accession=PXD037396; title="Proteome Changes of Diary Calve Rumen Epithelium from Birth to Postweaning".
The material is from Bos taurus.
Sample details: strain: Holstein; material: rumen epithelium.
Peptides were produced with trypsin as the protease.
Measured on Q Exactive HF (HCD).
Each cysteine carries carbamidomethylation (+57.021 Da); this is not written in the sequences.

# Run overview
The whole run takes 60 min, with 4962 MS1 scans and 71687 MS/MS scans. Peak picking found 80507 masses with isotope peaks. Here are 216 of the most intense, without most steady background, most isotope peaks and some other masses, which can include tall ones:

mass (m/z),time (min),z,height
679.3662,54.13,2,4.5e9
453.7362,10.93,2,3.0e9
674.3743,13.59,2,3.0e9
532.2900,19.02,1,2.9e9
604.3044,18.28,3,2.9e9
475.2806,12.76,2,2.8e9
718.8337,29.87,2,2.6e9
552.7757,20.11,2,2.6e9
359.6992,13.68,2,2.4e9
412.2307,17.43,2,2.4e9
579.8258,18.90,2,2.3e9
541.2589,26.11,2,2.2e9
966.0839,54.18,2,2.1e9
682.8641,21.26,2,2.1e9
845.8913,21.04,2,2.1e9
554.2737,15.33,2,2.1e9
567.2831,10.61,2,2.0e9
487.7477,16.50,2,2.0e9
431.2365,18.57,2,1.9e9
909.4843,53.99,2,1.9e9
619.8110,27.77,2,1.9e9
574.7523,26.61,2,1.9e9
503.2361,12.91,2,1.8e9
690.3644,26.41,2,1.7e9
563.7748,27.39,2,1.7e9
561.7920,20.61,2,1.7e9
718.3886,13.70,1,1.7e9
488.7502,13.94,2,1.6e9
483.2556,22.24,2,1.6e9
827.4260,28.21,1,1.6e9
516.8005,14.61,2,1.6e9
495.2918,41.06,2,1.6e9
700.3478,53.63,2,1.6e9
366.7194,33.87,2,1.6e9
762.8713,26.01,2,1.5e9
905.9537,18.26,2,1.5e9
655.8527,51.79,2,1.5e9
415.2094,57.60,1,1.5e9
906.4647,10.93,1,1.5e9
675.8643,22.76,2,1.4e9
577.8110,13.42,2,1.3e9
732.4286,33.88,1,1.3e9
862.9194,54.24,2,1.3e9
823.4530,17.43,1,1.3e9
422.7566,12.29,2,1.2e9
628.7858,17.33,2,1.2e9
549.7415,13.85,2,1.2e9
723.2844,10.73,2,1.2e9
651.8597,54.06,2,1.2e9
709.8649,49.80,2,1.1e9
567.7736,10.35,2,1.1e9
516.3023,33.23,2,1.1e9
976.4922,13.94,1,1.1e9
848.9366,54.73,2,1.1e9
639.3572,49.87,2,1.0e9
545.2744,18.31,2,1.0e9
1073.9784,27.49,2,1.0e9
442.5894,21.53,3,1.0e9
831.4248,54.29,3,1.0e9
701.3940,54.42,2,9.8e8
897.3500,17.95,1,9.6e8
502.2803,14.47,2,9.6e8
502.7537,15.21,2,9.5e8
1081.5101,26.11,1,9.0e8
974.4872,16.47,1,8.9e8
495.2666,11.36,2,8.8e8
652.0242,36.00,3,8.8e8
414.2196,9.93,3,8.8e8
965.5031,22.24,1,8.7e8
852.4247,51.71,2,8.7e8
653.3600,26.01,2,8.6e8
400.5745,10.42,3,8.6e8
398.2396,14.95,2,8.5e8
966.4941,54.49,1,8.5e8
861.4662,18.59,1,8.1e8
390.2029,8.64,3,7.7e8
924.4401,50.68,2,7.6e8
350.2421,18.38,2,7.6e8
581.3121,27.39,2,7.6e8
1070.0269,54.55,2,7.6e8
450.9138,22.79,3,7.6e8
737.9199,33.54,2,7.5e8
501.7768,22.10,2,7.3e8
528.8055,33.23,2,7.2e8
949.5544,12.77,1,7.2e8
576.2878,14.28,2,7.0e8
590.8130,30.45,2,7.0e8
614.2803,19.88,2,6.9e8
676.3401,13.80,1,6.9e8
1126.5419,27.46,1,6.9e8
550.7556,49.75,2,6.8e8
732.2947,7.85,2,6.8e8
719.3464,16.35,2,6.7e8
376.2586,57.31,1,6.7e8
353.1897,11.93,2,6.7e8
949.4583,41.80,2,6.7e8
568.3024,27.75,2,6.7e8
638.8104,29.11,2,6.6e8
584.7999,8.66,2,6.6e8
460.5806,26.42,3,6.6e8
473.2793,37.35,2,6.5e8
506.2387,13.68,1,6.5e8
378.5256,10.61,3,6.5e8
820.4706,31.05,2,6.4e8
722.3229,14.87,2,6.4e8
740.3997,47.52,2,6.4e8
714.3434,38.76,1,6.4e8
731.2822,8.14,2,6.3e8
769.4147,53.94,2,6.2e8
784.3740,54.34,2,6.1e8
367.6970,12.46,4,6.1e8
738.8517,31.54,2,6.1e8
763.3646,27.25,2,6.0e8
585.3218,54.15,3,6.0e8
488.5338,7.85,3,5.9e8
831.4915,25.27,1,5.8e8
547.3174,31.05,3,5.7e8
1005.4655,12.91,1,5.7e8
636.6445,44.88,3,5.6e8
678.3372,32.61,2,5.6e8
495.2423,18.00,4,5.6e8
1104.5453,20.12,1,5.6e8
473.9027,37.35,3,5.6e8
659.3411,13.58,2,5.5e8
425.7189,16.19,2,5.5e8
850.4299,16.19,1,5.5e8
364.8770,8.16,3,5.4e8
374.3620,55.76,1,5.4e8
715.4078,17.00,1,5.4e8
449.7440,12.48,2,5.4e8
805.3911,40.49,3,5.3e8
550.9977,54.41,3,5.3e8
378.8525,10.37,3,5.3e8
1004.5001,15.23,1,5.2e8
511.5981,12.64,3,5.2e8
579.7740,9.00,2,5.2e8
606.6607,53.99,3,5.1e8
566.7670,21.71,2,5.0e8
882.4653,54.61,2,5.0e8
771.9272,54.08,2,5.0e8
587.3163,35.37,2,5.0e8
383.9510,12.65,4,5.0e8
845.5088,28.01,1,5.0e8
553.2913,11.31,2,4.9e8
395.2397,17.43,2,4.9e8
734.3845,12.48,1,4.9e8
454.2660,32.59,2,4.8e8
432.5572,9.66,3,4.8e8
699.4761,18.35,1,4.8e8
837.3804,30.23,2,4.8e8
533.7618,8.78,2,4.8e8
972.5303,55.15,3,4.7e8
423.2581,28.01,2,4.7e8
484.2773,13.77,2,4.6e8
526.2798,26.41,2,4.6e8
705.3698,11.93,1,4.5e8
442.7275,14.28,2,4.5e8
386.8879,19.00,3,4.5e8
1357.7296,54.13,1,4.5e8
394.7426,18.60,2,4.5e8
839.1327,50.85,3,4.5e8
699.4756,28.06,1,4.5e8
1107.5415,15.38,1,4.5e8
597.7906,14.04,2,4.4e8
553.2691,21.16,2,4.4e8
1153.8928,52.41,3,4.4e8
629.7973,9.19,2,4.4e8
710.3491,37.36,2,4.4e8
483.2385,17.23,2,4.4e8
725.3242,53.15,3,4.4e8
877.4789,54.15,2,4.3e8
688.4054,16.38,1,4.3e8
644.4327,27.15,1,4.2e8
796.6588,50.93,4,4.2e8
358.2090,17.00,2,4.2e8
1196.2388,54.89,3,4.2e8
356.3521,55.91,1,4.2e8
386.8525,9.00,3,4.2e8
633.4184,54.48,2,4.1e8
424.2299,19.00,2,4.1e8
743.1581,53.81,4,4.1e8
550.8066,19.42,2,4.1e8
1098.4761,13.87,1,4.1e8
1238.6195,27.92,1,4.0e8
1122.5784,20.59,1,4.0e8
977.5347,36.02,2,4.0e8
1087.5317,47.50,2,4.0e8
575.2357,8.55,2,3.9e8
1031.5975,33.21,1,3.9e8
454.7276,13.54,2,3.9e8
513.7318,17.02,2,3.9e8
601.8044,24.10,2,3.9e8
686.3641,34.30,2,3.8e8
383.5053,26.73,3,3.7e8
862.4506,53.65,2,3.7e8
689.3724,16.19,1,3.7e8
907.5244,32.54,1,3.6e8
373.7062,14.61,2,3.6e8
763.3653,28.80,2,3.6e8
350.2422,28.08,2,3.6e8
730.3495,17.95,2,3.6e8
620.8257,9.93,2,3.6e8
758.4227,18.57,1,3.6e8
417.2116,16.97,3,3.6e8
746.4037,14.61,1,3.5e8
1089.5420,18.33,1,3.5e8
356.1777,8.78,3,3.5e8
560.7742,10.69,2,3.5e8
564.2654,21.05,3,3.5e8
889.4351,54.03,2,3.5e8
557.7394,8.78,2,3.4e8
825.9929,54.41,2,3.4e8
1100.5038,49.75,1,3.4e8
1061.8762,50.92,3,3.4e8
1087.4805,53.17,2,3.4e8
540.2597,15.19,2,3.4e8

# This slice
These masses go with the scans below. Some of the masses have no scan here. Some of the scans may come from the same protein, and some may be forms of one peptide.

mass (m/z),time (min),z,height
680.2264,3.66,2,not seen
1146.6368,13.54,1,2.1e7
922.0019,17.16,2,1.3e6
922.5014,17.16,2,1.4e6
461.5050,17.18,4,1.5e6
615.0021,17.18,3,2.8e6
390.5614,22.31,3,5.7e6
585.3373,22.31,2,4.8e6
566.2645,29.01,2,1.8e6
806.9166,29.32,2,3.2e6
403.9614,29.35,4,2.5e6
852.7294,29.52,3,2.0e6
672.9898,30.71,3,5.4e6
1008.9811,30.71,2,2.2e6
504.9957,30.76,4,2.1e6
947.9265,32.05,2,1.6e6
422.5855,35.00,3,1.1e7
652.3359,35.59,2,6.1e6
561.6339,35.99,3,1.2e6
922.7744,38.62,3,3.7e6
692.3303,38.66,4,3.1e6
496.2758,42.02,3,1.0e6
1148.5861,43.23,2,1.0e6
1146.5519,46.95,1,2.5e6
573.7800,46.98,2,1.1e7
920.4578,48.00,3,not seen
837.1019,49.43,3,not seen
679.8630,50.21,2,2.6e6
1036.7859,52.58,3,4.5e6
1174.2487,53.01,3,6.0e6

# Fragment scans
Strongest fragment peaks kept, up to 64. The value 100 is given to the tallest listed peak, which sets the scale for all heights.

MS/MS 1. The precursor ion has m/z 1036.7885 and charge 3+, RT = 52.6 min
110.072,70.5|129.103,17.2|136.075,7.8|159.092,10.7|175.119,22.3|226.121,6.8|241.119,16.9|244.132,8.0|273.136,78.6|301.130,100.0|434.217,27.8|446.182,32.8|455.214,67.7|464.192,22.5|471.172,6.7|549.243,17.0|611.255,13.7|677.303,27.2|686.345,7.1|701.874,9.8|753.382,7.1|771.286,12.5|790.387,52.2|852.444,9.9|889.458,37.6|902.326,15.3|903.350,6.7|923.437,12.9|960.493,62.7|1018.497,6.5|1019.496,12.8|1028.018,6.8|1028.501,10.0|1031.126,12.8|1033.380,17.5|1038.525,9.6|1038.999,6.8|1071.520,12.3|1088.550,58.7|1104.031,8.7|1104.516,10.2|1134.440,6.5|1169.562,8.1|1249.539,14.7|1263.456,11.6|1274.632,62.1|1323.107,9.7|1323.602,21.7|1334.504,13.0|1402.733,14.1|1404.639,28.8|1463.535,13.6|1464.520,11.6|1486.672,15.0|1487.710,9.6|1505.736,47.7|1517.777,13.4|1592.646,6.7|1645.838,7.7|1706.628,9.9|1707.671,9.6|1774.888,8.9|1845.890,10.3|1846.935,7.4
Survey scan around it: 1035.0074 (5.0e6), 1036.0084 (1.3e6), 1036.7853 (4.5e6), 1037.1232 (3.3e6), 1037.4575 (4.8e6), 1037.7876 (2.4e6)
Fragment annotation:
ion	m/z
H immonium	110.07
Y immonium	136.08
W immonium	159.09
y1+	175.12
a2+	273.14
b2+	301.13
y3+	434.22
b3-H2O+	446.18
b3+	464.19
internal YFC	471.17
y4+	549.24
b4+	611.26
y5+	677.30
y11++	701.87
b5+	771.29
y6+	790.39
y7+	889.46
b6+	902.33
y15++	923.44
y8+	960.49
prec-NH3+++	1031.13
b7+	1033.38
y9-NH3+	1071.52
y9+	1088.55
y18++	1104.03
b8+	1134.44
y20++	1249.54
b9+	1263.46
y10+	1274.63
y21++	1323.11
y21++ 13C	1323.60
b10+	1334.50
y11+	1402.73
y22++	1404.64
b11+	1463.54
y12+	1517.78
y13+	1645.84
b13+	1706.63
y14+	1774.89
y15+	1845.89
Rank 1: HYYFCMMTEAEQDKWQAVLQDCVR - 0.99
Protein: Protein Niban 2 (NIBAN2, A0AAA9RW37)

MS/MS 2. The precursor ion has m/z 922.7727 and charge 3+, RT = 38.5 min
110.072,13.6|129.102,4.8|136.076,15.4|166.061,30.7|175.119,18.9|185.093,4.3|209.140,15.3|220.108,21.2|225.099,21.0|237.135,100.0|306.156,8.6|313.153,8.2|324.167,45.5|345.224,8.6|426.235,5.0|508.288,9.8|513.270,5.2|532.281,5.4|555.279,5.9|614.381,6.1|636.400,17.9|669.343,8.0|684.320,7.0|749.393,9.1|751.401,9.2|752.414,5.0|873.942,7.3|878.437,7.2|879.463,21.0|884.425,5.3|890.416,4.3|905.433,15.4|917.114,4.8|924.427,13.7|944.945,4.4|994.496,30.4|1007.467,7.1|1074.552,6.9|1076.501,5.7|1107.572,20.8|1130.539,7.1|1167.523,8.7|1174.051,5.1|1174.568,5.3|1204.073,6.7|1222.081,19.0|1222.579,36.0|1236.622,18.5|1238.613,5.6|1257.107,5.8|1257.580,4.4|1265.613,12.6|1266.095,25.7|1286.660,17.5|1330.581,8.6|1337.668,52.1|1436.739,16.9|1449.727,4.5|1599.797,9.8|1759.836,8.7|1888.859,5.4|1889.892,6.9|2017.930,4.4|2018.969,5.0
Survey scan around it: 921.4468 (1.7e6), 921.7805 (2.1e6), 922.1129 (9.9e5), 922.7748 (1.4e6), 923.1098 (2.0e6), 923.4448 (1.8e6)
Fragment annotation:
ion	m/z
H immonium	110.07
Y immonium	136.08
y1+	175.12
internal SP	185.09
a2+	209.14
internal HS	225.10
b2+	237.14
b3-H2O+	306.16
internal PSGA	313.15
b3+	324.17
y3+	345.22
internal PSGAL	426.24
y4+	508.29
internal PSGALE	555.28
y11++	669.34
b8+	749.39
y6+	751.40
b9+	878.44
y7+	879.46
prec-NH3+++	917.11
y15++	944.95
y8+	994.50
b10+	1007.47
y9+	1107.57
b11+	1167.52
y21++	1222.08
y21++ 13C	1222.58
y10+	1236.62
y22++	1265.61
b12+	1330.58
y11+	1337.67
y12+	1436.74
y13+	1599.80
y14+	1759.84
y15+	1888.86
y16+	2017.93
Rank 1: VHSPSGALEECYVTEIDQDKYAVR - 0.99
Protein: Filamin A (FLNA, F1N169)

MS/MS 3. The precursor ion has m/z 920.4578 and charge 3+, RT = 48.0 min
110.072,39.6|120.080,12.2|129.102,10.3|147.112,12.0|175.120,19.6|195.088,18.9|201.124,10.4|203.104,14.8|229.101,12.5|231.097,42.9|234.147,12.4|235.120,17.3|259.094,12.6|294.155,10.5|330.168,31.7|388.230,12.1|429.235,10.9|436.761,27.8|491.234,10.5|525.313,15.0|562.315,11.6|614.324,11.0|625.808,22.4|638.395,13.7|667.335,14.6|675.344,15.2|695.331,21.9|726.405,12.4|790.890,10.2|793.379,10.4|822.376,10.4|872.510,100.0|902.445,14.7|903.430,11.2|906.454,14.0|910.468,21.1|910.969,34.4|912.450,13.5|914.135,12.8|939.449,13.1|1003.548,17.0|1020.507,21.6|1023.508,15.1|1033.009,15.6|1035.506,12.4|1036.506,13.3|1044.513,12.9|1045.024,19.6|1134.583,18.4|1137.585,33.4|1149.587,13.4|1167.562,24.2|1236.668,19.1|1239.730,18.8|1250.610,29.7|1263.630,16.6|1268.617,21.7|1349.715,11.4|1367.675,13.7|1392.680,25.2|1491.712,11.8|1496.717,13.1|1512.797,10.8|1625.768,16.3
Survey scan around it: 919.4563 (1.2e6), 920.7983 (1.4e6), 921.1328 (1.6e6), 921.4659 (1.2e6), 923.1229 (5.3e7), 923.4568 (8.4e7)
Fragment annotation:
ion	m/z
H immonium	110.07
F immonium	120.08
y1-H2O+	129.10
y1+	147.11
internal TV	201.12
a2+	203.10
internal MP	229.10
b2+	231.10
internal HP	235.12
internal EE	259.09
b3+	330.17
y6++	388.23
b4+	429.24
y7++	436.76
y4+	525.31
b11-H2O++	625.81
y5+	638.40
a6+	667.34
b12-H2O++	675.34
b6+	695.33
internal PHIQHL	726.41
y7+	872.51
b8-H2O+	903.43
y15-H2O++	910.97
y8+	1003.55
b9+	1020.51
y17++	1033.01
y9+	1134.58
b10+	1167.56
b21++	1250.61
y10+	1263.63
b11+	1268.62
b12+	1367.68
y11+	1392.68
b13+	1496.72
b14+	1625.77
Rank 1: TEVVEHPEVFTVEEMMPHIQHLK - 0.99
Protein: Prolyl-tRNA synthetase associated domain-containing protein 1 (PRORSD1, A1A4Q2)

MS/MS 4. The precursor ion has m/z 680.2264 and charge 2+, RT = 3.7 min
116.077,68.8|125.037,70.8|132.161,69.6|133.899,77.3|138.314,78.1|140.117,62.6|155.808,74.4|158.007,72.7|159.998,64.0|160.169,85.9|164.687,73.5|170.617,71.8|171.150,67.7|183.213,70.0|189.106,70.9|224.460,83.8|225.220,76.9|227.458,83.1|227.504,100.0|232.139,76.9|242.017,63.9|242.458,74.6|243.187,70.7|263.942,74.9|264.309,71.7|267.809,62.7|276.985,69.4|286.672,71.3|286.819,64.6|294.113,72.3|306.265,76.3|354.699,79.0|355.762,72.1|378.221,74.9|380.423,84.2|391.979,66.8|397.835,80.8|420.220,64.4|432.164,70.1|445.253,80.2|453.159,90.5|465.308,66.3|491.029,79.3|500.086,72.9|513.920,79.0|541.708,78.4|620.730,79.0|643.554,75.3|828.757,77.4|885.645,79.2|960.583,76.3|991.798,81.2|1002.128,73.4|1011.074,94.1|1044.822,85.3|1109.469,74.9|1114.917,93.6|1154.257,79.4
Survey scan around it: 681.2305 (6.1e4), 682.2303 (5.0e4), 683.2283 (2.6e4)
Fragment annotation: no assignments
Rank 1: unidentified

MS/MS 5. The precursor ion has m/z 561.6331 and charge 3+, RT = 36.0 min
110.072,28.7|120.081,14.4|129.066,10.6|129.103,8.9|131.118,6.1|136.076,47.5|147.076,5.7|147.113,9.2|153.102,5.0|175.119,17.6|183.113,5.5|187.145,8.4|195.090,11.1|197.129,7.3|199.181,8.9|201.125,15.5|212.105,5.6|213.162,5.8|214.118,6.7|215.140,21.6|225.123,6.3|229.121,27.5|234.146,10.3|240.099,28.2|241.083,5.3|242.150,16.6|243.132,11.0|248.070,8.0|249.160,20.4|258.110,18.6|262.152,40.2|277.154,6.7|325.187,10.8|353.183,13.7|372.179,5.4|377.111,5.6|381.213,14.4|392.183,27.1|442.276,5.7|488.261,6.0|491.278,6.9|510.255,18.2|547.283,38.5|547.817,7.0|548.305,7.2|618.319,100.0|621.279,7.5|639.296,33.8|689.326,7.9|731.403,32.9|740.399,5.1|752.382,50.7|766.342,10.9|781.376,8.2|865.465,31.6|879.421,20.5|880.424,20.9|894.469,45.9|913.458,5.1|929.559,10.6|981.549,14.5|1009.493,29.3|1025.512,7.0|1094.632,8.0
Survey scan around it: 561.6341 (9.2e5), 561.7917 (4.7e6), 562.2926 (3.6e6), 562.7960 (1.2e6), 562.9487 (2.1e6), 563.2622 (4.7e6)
Fragment annotation:
ion	m/z
H immonium	110.07
y1+	175.12
b2+	248.07
b3+	377.11
y9++	491.28
y10++	547.82
y9+	981.55
y10+	1094.63
Rank 1: SCEVIIGSTHILTPR - 0.90
Protein: Syntaxin-binding protein 3 (STXBP3, A3KMZ0)

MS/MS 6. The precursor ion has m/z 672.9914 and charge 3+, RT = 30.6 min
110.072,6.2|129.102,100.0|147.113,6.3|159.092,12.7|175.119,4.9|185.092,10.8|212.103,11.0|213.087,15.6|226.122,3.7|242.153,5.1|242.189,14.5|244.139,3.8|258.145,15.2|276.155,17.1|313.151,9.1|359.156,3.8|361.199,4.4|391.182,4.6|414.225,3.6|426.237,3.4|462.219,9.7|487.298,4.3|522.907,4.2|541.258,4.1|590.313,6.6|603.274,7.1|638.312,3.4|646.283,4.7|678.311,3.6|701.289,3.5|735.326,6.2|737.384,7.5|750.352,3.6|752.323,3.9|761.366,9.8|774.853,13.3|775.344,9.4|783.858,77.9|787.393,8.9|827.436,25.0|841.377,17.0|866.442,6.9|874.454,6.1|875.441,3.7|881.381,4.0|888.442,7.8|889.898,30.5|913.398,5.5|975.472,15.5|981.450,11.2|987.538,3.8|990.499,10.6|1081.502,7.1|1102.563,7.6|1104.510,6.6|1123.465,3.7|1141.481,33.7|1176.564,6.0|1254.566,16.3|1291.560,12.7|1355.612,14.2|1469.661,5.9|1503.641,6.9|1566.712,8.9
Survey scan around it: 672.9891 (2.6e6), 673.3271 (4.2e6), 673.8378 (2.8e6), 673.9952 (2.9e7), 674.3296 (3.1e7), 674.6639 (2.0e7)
Fragment annotation:
ion	m/z
H immonium	110.07
W immonium	159.09
y1+	175.12
y7++	414.23
y4+	487.30
y7+	827.44
b7+	841.38
y8+	990.50
Rank 1: KYEAPDHWYPQDLQAR - 0.90
Protein: Glutathione S-transferase theta 2 (GSTT2, A0ABI0P3R2)
Apparently also in the isolation window: DKDLINTANWR [z=2] - b3+ 359.16, y2+ 361.20, y6+ 761.37, y7+ 874.45, y8+ 987.54, y9+ 1102.56

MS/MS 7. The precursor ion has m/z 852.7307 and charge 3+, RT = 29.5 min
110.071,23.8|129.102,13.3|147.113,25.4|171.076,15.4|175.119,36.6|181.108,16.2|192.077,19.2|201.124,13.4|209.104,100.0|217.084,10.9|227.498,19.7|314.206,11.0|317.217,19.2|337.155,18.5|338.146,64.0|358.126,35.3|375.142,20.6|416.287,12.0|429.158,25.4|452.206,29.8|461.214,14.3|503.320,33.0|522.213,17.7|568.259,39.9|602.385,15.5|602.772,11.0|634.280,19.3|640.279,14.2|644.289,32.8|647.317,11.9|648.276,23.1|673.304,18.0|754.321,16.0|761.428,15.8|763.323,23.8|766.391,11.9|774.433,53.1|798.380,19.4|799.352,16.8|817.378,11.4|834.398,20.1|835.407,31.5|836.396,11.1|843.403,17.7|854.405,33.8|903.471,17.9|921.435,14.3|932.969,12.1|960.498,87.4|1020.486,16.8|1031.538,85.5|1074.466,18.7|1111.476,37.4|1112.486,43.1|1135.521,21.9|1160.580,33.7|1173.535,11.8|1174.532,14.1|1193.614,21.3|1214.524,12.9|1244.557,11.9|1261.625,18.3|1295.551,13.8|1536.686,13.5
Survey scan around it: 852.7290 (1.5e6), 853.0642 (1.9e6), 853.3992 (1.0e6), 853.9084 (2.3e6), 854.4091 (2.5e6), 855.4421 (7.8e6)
Fragment annotation:
ion	m/z
H immonium	110.07
y1-H2O+	129.10
y1+	147.11
a2+	181.11
internal TV	201.12
b2+	209.10
y3+	317.22
b6++	337.16
b3+	338.15
y4+	416.29
b8-H2O++	452.21
b8++	461.21
y5+	503.32
b10++	568.26
y6+	602.39
b11++	648.28
b6+	673.30
b13-H2O++	754.32
b13++	763.32
y8+	774.43
y9+	903.47
y10+	960.50
b9+	1020.49
y11+	1031.54
b21-H2O++	1111.48
b10+	1135.52
y12+	1160.58
y22++	1174.53
y13+	1261.63
b11+	1295.55
y15+	1536.69
Rank 1: AHEPTHFTVDCTEAGEGDVSVGIK - 0.99
Protein: Filamin B (FLNB, E1BKX7)

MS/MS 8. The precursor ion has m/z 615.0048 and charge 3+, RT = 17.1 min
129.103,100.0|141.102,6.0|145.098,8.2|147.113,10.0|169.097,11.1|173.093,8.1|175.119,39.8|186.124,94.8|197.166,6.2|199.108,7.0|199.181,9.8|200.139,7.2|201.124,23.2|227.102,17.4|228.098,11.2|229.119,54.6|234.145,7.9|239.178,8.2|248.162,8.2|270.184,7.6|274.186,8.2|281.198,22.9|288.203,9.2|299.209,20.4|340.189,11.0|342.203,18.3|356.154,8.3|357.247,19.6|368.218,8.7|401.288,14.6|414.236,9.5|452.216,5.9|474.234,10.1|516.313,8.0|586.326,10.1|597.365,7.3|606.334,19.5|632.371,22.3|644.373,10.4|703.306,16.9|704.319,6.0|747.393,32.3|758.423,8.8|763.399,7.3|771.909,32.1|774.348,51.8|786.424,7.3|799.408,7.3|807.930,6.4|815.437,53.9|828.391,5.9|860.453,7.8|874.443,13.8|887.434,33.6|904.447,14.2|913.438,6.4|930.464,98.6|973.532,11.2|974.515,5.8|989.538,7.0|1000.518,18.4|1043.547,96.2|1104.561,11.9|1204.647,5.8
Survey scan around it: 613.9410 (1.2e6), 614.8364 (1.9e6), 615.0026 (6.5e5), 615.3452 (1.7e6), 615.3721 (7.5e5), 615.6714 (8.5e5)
Fragment annotation:
ion	m/z
a2+	145.10
b2+	173.09
y1+	175.12
y2+	274.19
y6+	632.37
y7+	747.39
y14-NH3++	763.40
y14++	771.91
y9+	989.54
y10+	1104.56
Rank 1: TAKPEIVDNKDGTVTVR - 0.90
Protein: Filamin B (FLNB, E1BKX7)
Apparently also in the isolation window: GKLDGNQDLIR [z=2] - b2+ 186.12, y2+ 288.20, b3+ 299.21, y3+ 401.29, b4+ 414.24, y4+ 516.31, y5+ 644.37, y7+ 815.44, y8+ 930.46, y9+ 1043.55

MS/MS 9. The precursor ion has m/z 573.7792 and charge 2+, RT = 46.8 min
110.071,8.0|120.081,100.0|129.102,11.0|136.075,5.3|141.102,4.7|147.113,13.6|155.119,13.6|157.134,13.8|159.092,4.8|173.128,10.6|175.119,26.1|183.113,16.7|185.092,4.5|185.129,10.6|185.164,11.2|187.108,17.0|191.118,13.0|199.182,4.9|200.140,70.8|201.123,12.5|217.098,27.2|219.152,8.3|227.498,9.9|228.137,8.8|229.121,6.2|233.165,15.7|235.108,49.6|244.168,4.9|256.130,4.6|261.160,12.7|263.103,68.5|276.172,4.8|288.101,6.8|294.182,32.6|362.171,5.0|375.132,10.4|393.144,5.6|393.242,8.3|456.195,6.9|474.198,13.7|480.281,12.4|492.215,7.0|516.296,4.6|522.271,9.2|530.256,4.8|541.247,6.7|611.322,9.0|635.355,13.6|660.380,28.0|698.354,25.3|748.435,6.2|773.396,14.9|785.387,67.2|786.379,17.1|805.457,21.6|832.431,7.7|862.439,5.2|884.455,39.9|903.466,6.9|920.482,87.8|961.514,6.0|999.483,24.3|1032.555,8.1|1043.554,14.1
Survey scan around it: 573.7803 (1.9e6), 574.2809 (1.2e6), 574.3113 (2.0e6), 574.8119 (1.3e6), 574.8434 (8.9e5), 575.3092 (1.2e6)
Fragment annotation:
ion	m/z
F immonium	120.08
y1-H2O+	129.10
y1+	147.11
a2+	235.11
b2+	263.10
y2-H2O+	276.17
y2+	294.18
b3+	362.17
internal SSMS	393.14
y4+	480.28
y5+	611.32
y6+	698.35
y7+	785.39
y8+	884.46
y9+	999.48
Rank 1: FDVSSMSVFK - 0.99
Protein: Protein Niban 2 (NIBAN2, A0AAA9RW37)

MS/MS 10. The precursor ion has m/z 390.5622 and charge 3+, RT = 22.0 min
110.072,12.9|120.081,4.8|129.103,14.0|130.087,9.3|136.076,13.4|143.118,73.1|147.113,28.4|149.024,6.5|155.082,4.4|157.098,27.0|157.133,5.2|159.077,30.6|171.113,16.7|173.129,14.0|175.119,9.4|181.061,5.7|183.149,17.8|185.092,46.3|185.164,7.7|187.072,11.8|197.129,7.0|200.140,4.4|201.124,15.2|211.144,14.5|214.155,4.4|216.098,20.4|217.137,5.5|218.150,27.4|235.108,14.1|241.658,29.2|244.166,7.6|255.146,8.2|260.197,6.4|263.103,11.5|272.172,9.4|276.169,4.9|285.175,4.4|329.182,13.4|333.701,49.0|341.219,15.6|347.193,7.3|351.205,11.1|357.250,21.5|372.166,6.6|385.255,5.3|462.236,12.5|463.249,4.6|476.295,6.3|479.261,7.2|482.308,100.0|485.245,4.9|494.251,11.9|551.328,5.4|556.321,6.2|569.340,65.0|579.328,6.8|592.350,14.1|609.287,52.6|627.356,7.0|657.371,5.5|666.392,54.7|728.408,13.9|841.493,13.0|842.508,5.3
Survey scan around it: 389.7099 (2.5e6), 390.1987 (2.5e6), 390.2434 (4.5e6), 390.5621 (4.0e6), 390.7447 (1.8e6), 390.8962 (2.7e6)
Fragment annotation:
ion	m/z
H immonium	110.07
y1-H2O+	129.10
y1-NH3+	130.09
Y immonium	136.08
y1+	147.11
a2+	173.13
b2+	201.12
y2+	260.20
b3+	329.18
y3+	357.25
y4-H2O+	476.30
y5+	657.37
y6+	728.41
y7+	841.49
Rank 1: LSQLAYHPLK - 0.99
Protein: Protein Niban 2 (NIBAN2, A0AAA9RW37)
Apparently also in the isolation window: IPSPLPR [z=2] - y1+ 175.12, b2+ 211.14, y2+ 272.17, y3+ 385.26, y4+ 482.31, y5+ 569.34, y6+ 666.39

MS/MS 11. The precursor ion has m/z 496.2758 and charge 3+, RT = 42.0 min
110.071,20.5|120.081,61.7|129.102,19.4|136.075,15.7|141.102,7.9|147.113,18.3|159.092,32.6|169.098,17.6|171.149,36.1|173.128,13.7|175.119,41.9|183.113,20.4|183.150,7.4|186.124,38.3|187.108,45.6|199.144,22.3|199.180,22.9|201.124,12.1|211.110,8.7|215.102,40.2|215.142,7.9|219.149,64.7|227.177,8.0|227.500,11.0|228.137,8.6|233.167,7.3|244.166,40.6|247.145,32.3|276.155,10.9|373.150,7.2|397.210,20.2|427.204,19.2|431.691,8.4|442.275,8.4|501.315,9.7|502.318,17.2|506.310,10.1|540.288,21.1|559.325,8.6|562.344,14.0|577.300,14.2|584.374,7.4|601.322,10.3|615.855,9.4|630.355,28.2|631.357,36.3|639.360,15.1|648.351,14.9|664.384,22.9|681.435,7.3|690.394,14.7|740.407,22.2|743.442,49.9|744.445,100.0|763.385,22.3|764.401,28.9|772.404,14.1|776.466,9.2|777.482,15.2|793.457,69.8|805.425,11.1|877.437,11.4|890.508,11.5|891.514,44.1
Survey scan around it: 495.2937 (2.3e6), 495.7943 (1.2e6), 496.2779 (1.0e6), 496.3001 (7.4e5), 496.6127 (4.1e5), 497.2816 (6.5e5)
Fragment annotation:
ion	m/z
H immonium	110.07
Y immonium	136.08
W immonium	159.09
b2-NH3+	169.10
y1+	175.12
b2+	186.12
y3+	427.20
y4+	540.29
y5+	639.36
b5+	648.35
y6+	740.41
Rank 1: KGYWLVTVLHDR - 0.99
Protein: Prolyl-tRNA synthetase associated domain-containing protein 1 (PRORSD1, A1A4Q2)

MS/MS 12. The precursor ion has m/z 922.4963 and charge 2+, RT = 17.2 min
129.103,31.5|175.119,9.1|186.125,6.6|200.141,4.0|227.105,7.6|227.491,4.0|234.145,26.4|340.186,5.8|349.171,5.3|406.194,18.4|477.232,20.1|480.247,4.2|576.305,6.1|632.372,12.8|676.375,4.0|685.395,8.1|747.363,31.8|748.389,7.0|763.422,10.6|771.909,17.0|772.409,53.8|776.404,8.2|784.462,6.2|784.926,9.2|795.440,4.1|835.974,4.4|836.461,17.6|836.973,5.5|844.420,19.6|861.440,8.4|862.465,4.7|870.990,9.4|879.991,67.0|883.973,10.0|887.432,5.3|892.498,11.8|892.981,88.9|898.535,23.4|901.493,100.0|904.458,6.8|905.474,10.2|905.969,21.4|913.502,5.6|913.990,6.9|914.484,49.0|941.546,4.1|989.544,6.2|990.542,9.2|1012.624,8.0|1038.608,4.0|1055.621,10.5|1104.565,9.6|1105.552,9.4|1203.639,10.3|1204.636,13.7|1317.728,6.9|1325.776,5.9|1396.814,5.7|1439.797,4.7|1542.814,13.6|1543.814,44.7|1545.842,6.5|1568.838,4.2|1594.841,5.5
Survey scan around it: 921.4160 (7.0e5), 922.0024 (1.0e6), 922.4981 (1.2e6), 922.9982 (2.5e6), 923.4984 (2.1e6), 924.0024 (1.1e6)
Fragment annotation:
ion	m/z
y1+	175.12
y6+	632.37
y14++	771.91
y14++ 13C	772.41
b15-H2O++	776.40
b8-H2O+	836.46
y16-H2O++	862.47
y9+	989.54
y9+ 13C	990.54
y10+	1104.57
y11+	1203.64
y11+ 13C	1204.64
y14+	1542.81
y14+ 13C	1543.81
Rank 1: TAKPEIVDNKDGTVTVR selected as M+1 - 0.75; TAKPEIVDN[+0.9840]KDGTVTVR - 0.15
Protein: Filamin B (FLNB, E1BKX7)

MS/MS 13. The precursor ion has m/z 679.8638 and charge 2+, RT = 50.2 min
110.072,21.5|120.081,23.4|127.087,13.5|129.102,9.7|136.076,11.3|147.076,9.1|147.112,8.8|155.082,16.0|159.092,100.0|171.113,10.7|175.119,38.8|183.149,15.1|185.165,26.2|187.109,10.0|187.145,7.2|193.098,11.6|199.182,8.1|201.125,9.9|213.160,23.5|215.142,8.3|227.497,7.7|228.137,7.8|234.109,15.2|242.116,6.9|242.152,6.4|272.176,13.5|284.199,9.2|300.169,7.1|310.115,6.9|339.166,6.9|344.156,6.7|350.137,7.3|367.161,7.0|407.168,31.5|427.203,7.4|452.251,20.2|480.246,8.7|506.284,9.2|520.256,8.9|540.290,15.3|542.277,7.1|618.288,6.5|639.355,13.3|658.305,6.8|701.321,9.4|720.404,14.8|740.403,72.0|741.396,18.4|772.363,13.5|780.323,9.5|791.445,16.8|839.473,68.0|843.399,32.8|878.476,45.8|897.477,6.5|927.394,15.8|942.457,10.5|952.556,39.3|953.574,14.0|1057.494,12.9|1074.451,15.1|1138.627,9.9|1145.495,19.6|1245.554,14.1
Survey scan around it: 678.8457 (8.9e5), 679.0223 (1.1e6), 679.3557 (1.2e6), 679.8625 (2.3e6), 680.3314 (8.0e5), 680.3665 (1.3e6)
Relative to scan 11, this peptide measures about 128.09 Da lighter. Recurring here: scan 11's y1+, y3+, y4+, y5+ and y6+. Shifted by that mass: that scan's b5+ to 520.26 (b4+ here).
Fragment annotation:
ion	m/z
H immonium	110.07
Y immonium	136.08
W immonium	159.09
y1+	175.12
internal LV-CO	185.17
a2+	193.10
internal VT	201.13
internal LV	213.16
internal WL-CO	272.18
internal WL	300.17
b3+	407.17
y3+	427.20
b4+	520.26
y4+	540.29
y5+	639.36
y6+	740.40
y7+	839.47
y8+	952.56
y9+	1138.63
Rank 1: GYWLVTVLHDR - 0.99
Protein: Prolyl-tRNA synthetase associated domain-containing protein 1 (PRORSD1, A1A4Q2)

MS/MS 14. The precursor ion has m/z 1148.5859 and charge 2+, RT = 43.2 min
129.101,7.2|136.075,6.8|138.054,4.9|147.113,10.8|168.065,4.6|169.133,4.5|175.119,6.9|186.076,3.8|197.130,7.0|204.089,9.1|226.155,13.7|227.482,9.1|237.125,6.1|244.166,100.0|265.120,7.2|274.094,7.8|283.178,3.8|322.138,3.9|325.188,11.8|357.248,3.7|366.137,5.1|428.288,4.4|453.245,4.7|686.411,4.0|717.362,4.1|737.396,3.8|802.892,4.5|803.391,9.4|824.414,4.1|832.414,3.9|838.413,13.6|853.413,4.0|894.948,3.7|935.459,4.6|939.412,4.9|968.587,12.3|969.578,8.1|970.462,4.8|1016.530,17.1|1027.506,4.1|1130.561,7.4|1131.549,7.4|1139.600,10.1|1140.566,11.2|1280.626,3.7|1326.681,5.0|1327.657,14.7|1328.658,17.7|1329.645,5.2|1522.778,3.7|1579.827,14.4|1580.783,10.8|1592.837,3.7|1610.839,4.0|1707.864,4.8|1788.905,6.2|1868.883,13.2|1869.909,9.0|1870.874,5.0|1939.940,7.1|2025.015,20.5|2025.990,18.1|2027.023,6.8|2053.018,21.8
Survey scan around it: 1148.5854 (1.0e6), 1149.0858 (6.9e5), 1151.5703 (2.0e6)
Fragment annotation:
ion	m/z
y1-H2O+	129.10
Y immonium	136.08
y1+	147.11
internal PV-CO	169.13
internal PV	197.13
y2-H2O+	226.16
a2+	237.13
y2+	244.17
b2+	265.12
internal TYG	322.14
internal PVQ	325.19
y3+	357.25
y4+	428.29
internal PVQQ	453.25
b6+	717.36
b8-H2O+	853.41
y20++	1016.53
b10+	1027.51
prec-H2O++	1139.60
y13+	1326.68
y15+	1522.78
y16+	1579.83
y17+	1707.86
b18+	1868.88
b19+	1939.94
a20+	2025.02
b20+	2053.02
Rank 1: YTPVQQGPVGINVTYGGDAIPK + a sodium ion in place of a proton (+21.982 Da) (site open) - 0.40
Protein: Filamin A (FLNA, F1N169), if the peptide is right

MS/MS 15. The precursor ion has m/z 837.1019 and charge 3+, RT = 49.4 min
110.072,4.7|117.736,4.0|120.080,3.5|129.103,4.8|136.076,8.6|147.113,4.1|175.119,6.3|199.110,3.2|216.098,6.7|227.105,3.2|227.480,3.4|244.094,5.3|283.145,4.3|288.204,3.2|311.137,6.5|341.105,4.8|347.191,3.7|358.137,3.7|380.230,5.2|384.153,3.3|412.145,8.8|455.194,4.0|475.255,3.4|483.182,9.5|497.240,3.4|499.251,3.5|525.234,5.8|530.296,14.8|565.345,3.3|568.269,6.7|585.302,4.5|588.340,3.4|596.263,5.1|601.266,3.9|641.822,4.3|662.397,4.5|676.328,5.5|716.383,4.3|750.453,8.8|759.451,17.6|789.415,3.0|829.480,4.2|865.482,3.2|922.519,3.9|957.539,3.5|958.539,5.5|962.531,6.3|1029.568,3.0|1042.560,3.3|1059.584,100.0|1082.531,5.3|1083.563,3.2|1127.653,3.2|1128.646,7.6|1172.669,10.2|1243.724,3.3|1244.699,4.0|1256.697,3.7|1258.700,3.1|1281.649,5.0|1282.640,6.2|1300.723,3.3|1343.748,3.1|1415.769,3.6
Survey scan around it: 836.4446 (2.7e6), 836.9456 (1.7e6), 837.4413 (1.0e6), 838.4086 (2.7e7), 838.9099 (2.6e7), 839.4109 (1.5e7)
Fragment annotation:
ion	m/z
Y immonium	136.08
y1+	175.12
y7++	380.23
y5+	565.35
y6+	662.40
y7+	759.45
y8+	922.52
Rank 1: KAAEPELMGTLDGICYPPPPVPR selected as M+1 - 0.90
Protein: Multifunctional protein CAD (CAD, A0AAA9SJJ8)

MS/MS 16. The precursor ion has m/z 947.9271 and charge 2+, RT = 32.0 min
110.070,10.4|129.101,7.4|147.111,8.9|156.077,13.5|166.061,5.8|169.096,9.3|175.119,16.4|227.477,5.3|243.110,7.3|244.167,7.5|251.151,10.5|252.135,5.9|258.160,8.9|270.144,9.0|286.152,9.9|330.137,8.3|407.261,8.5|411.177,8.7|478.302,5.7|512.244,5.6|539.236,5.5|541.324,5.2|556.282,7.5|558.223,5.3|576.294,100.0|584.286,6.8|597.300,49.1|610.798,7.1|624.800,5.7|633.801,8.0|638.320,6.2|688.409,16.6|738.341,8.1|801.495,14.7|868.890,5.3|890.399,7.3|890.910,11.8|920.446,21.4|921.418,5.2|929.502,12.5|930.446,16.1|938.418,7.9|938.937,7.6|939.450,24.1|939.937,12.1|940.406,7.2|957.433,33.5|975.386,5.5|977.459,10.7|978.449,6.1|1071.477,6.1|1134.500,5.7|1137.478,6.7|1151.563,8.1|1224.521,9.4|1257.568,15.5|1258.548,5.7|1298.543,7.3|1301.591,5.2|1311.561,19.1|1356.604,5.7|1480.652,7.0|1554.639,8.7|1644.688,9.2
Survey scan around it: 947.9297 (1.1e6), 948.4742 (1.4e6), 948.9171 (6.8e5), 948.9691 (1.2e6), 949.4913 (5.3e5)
Fragment annotation:
ion	m/z
H immonium	110.07
y1+	175.12
b2+	251.15
b3+	411.18
b5+	638.32
b7-NH3+	921.42
b7+	938.42
prec-H2O++	938.94
y7-NH3+	940.41
y7+	957.43
y8+	1071.48
y9+	1257.57
b11-H2O+	1356.60
y12+	1644.69
Rank 1: IHCNLWNPPNQCWR - 0.90
Protein: Trappin-6 (O62652)

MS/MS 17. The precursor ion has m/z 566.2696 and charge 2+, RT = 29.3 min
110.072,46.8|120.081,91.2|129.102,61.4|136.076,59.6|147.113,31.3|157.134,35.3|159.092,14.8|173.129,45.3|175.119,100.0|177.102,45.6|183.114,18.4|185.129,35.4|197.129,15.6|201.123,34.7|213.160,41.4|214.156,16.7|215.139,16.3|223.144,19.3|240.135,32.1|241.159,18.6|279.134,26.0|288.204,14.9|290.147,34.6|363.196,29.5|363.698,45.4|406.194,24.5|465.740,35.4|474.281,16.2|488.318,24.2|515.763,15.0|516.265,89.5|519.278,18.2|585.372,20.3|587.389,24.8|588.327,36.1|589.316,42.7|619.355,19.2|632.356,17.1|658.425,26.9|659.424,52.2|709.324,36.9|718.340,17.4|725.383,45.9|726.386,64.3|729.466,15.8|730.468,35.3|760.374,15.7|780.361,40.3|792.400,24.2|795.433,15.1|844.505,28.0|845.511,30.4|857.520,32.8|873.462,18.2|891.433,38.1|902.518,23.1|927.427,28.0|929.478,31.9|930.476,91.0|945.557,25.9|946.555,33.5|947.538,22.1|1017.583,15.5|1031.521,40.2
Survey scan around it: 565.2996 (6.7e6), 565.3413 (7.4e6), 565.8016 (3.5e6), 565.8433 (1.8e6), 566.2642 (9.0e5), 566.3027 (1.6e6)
Fragment annotation:
ion	m/z
F immonium	120.08
Y immonium	136.08
y1+	175.12
a2+	177.10
y5+	709.32
y6+	780.36
y7+	927.43
Rank 1: GFFANEQYR - 0.90
Protein: 5', 3'-nucleotidase, cytosolic (NT5C, G3X6X2)
Apparently also in the isolation window: LATNAAVTVLR [z=2] - b2+ 185.13, y2+ 288.20, y4+ 488.32, y5+ 587.39, y6+ 658.43, y7+ 729.47

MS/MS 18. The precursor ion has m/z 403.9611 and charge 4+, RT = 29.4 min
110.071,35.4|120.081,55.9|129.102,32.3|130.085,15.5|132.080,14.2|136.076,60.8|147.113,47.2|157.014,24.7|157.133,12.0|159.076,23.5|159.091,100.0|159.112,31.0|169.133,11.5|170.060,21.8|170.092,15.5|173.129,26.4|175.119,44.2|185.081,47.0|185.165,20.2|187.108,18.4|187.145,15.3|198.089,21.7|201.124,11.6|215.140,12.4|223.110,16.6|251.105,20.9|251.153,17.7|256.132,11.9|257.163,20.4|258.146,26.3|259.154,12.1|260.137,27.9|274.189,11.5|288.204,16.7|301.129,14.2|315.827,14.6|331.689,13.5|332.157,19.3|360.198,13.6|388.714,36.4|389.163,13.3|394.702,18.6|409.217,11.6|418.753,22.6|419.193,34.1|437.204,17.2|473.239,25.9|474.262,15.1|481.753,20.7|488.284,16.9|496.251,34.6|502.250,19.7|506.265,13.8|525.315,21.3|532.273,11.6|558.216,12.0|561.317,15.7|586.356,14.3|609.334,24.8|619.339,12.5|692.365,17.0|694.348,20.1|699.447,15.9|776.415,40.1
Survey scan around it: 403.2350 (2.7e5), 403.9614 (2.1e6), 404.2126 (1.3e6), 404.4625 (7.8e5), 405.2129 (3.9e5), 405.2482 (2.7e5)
Fragment annotation:
ion	m/z
H immonium	110.07
y1-H2O+	129.10
y1-NH3+	130.09
Y immonium	136.08
y1+	147.11
W immonium	159.09
a2+	223.11
b2+	251.11
y2-H2O+	257.16
y2-NH3+	258.15
internal WGG	301.13
y5++	331.69
b3-H2O+	332.16
y6++	360.20
y7++	388.71
b4-H2O+	419.19
b4+	437.20
y8-NH3++	473.24
y8++	481.75
y4+	525.32
y9++	532.27
y7+	776.42
Rank 1: YSVSITWGGHHIQK - 0.99
Protein: Filamin B (FLNB, E1BKX7)

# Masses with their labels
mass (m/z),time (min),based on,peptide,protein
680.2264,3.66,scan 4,no label,-
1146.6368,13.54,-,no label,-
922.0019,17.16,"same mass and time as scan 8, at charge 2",TAKPEIVDNKDGTVTVR,FLNB
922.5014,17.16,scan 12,TAKPEIVDNKDGTVTVR selected as M+1 (uncertain),FLNB
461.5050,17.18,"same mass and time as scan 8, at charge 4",TAKPEIVDNKDGTVTVR,FLNB
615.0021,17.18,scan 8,TAKPEIVDNKDGTVTVR,FLNB
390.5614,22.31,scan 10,LSQLAYHPLK,NIBAN2
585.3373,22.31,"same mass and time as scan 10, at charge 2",LSQLAYHPLK,NIBAN2
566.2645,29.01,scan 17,GFFANEQYR,NT5C
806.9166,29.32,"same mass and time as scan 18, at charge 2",YSVSITWGGHHIQK,FLNB
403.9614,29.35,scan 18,YSVSITWGGHHIQK,FLNB
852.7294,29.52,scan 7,AHEPTHFTVDCTEAGEGDVSVGIK,FLNB
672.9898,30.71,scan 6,KYEAPDHWYPQDLQAR,GSTT2
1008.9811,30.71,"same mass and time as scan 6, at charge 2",KYEAPDHWYPQDLQAR,GSTT2
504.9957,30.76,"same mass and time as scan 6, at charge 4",KYEAPDHWYPQDLQAR,GSTT2
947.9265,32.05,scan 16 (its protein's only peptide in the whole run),IHCNLWNPPNQCWR,Trappin-6 (O62652) (rests on one peptide)
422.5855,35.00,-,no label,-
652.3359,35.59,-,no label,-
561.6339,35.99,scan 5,SCEVIIGSTHILTPR,STXBP3
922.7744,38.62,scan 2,VHSPSGALEECYVTEIDQDKYAVR,FLNA
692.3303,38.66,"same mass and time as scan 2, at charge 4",VHSPSGALEECYVTEIDQDKYAVR,FLNA
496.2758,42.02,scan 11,KGYWLVTVLHDR,PRORSD1
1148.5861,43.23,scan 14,"YTPVQQGPVGINVTYGGDAIPK plus a sodium ion in place of a proton (+21.982 Da), site not determined (only a guess)","FLNA, if the peptide is right"
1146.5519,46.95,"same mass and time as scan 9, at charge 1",FDVSSMSVFK,NIBAN2
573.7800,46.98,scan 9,FDVSSMSVFK,NIBAN2
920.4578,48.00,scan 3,TEVVEHPEVFTVEEMMPHIQHLK,PRORSD1
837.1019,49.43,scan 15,KAAEPELMGTLDGICYPPPPVPR selected as M+1,CAD
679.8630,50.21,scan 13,GYWLVTVLHDR,PRORSD1
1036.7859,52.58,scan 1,HYYFCMMTEAEQDKWQAVLQDCVR,NIBAN2
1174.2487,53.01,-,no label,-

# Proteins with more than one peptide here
- Scans 1, 9 and 10: 3 peptides of Protein Niban 2 (NIBAN2, A0AAA9RW37). These scans cover residues 309-332, 532-541 and 561-570 of its 885 residues.
- Scans 3, 11 and 13: 3 peptides of Prolyl-tRNA synthetase associated domain-containing protein 1 (PRORSD1, A1A4Q2). These scans cover residues 21-43 and 58-69 of its 171 residues.
- Scans 7, 8, 12 and 18: 3 peptides of Filamin B (FLNB, E1BKX7). These scans cover residues 523-536, 759-782 and 1802-1818 of its 2633 residues.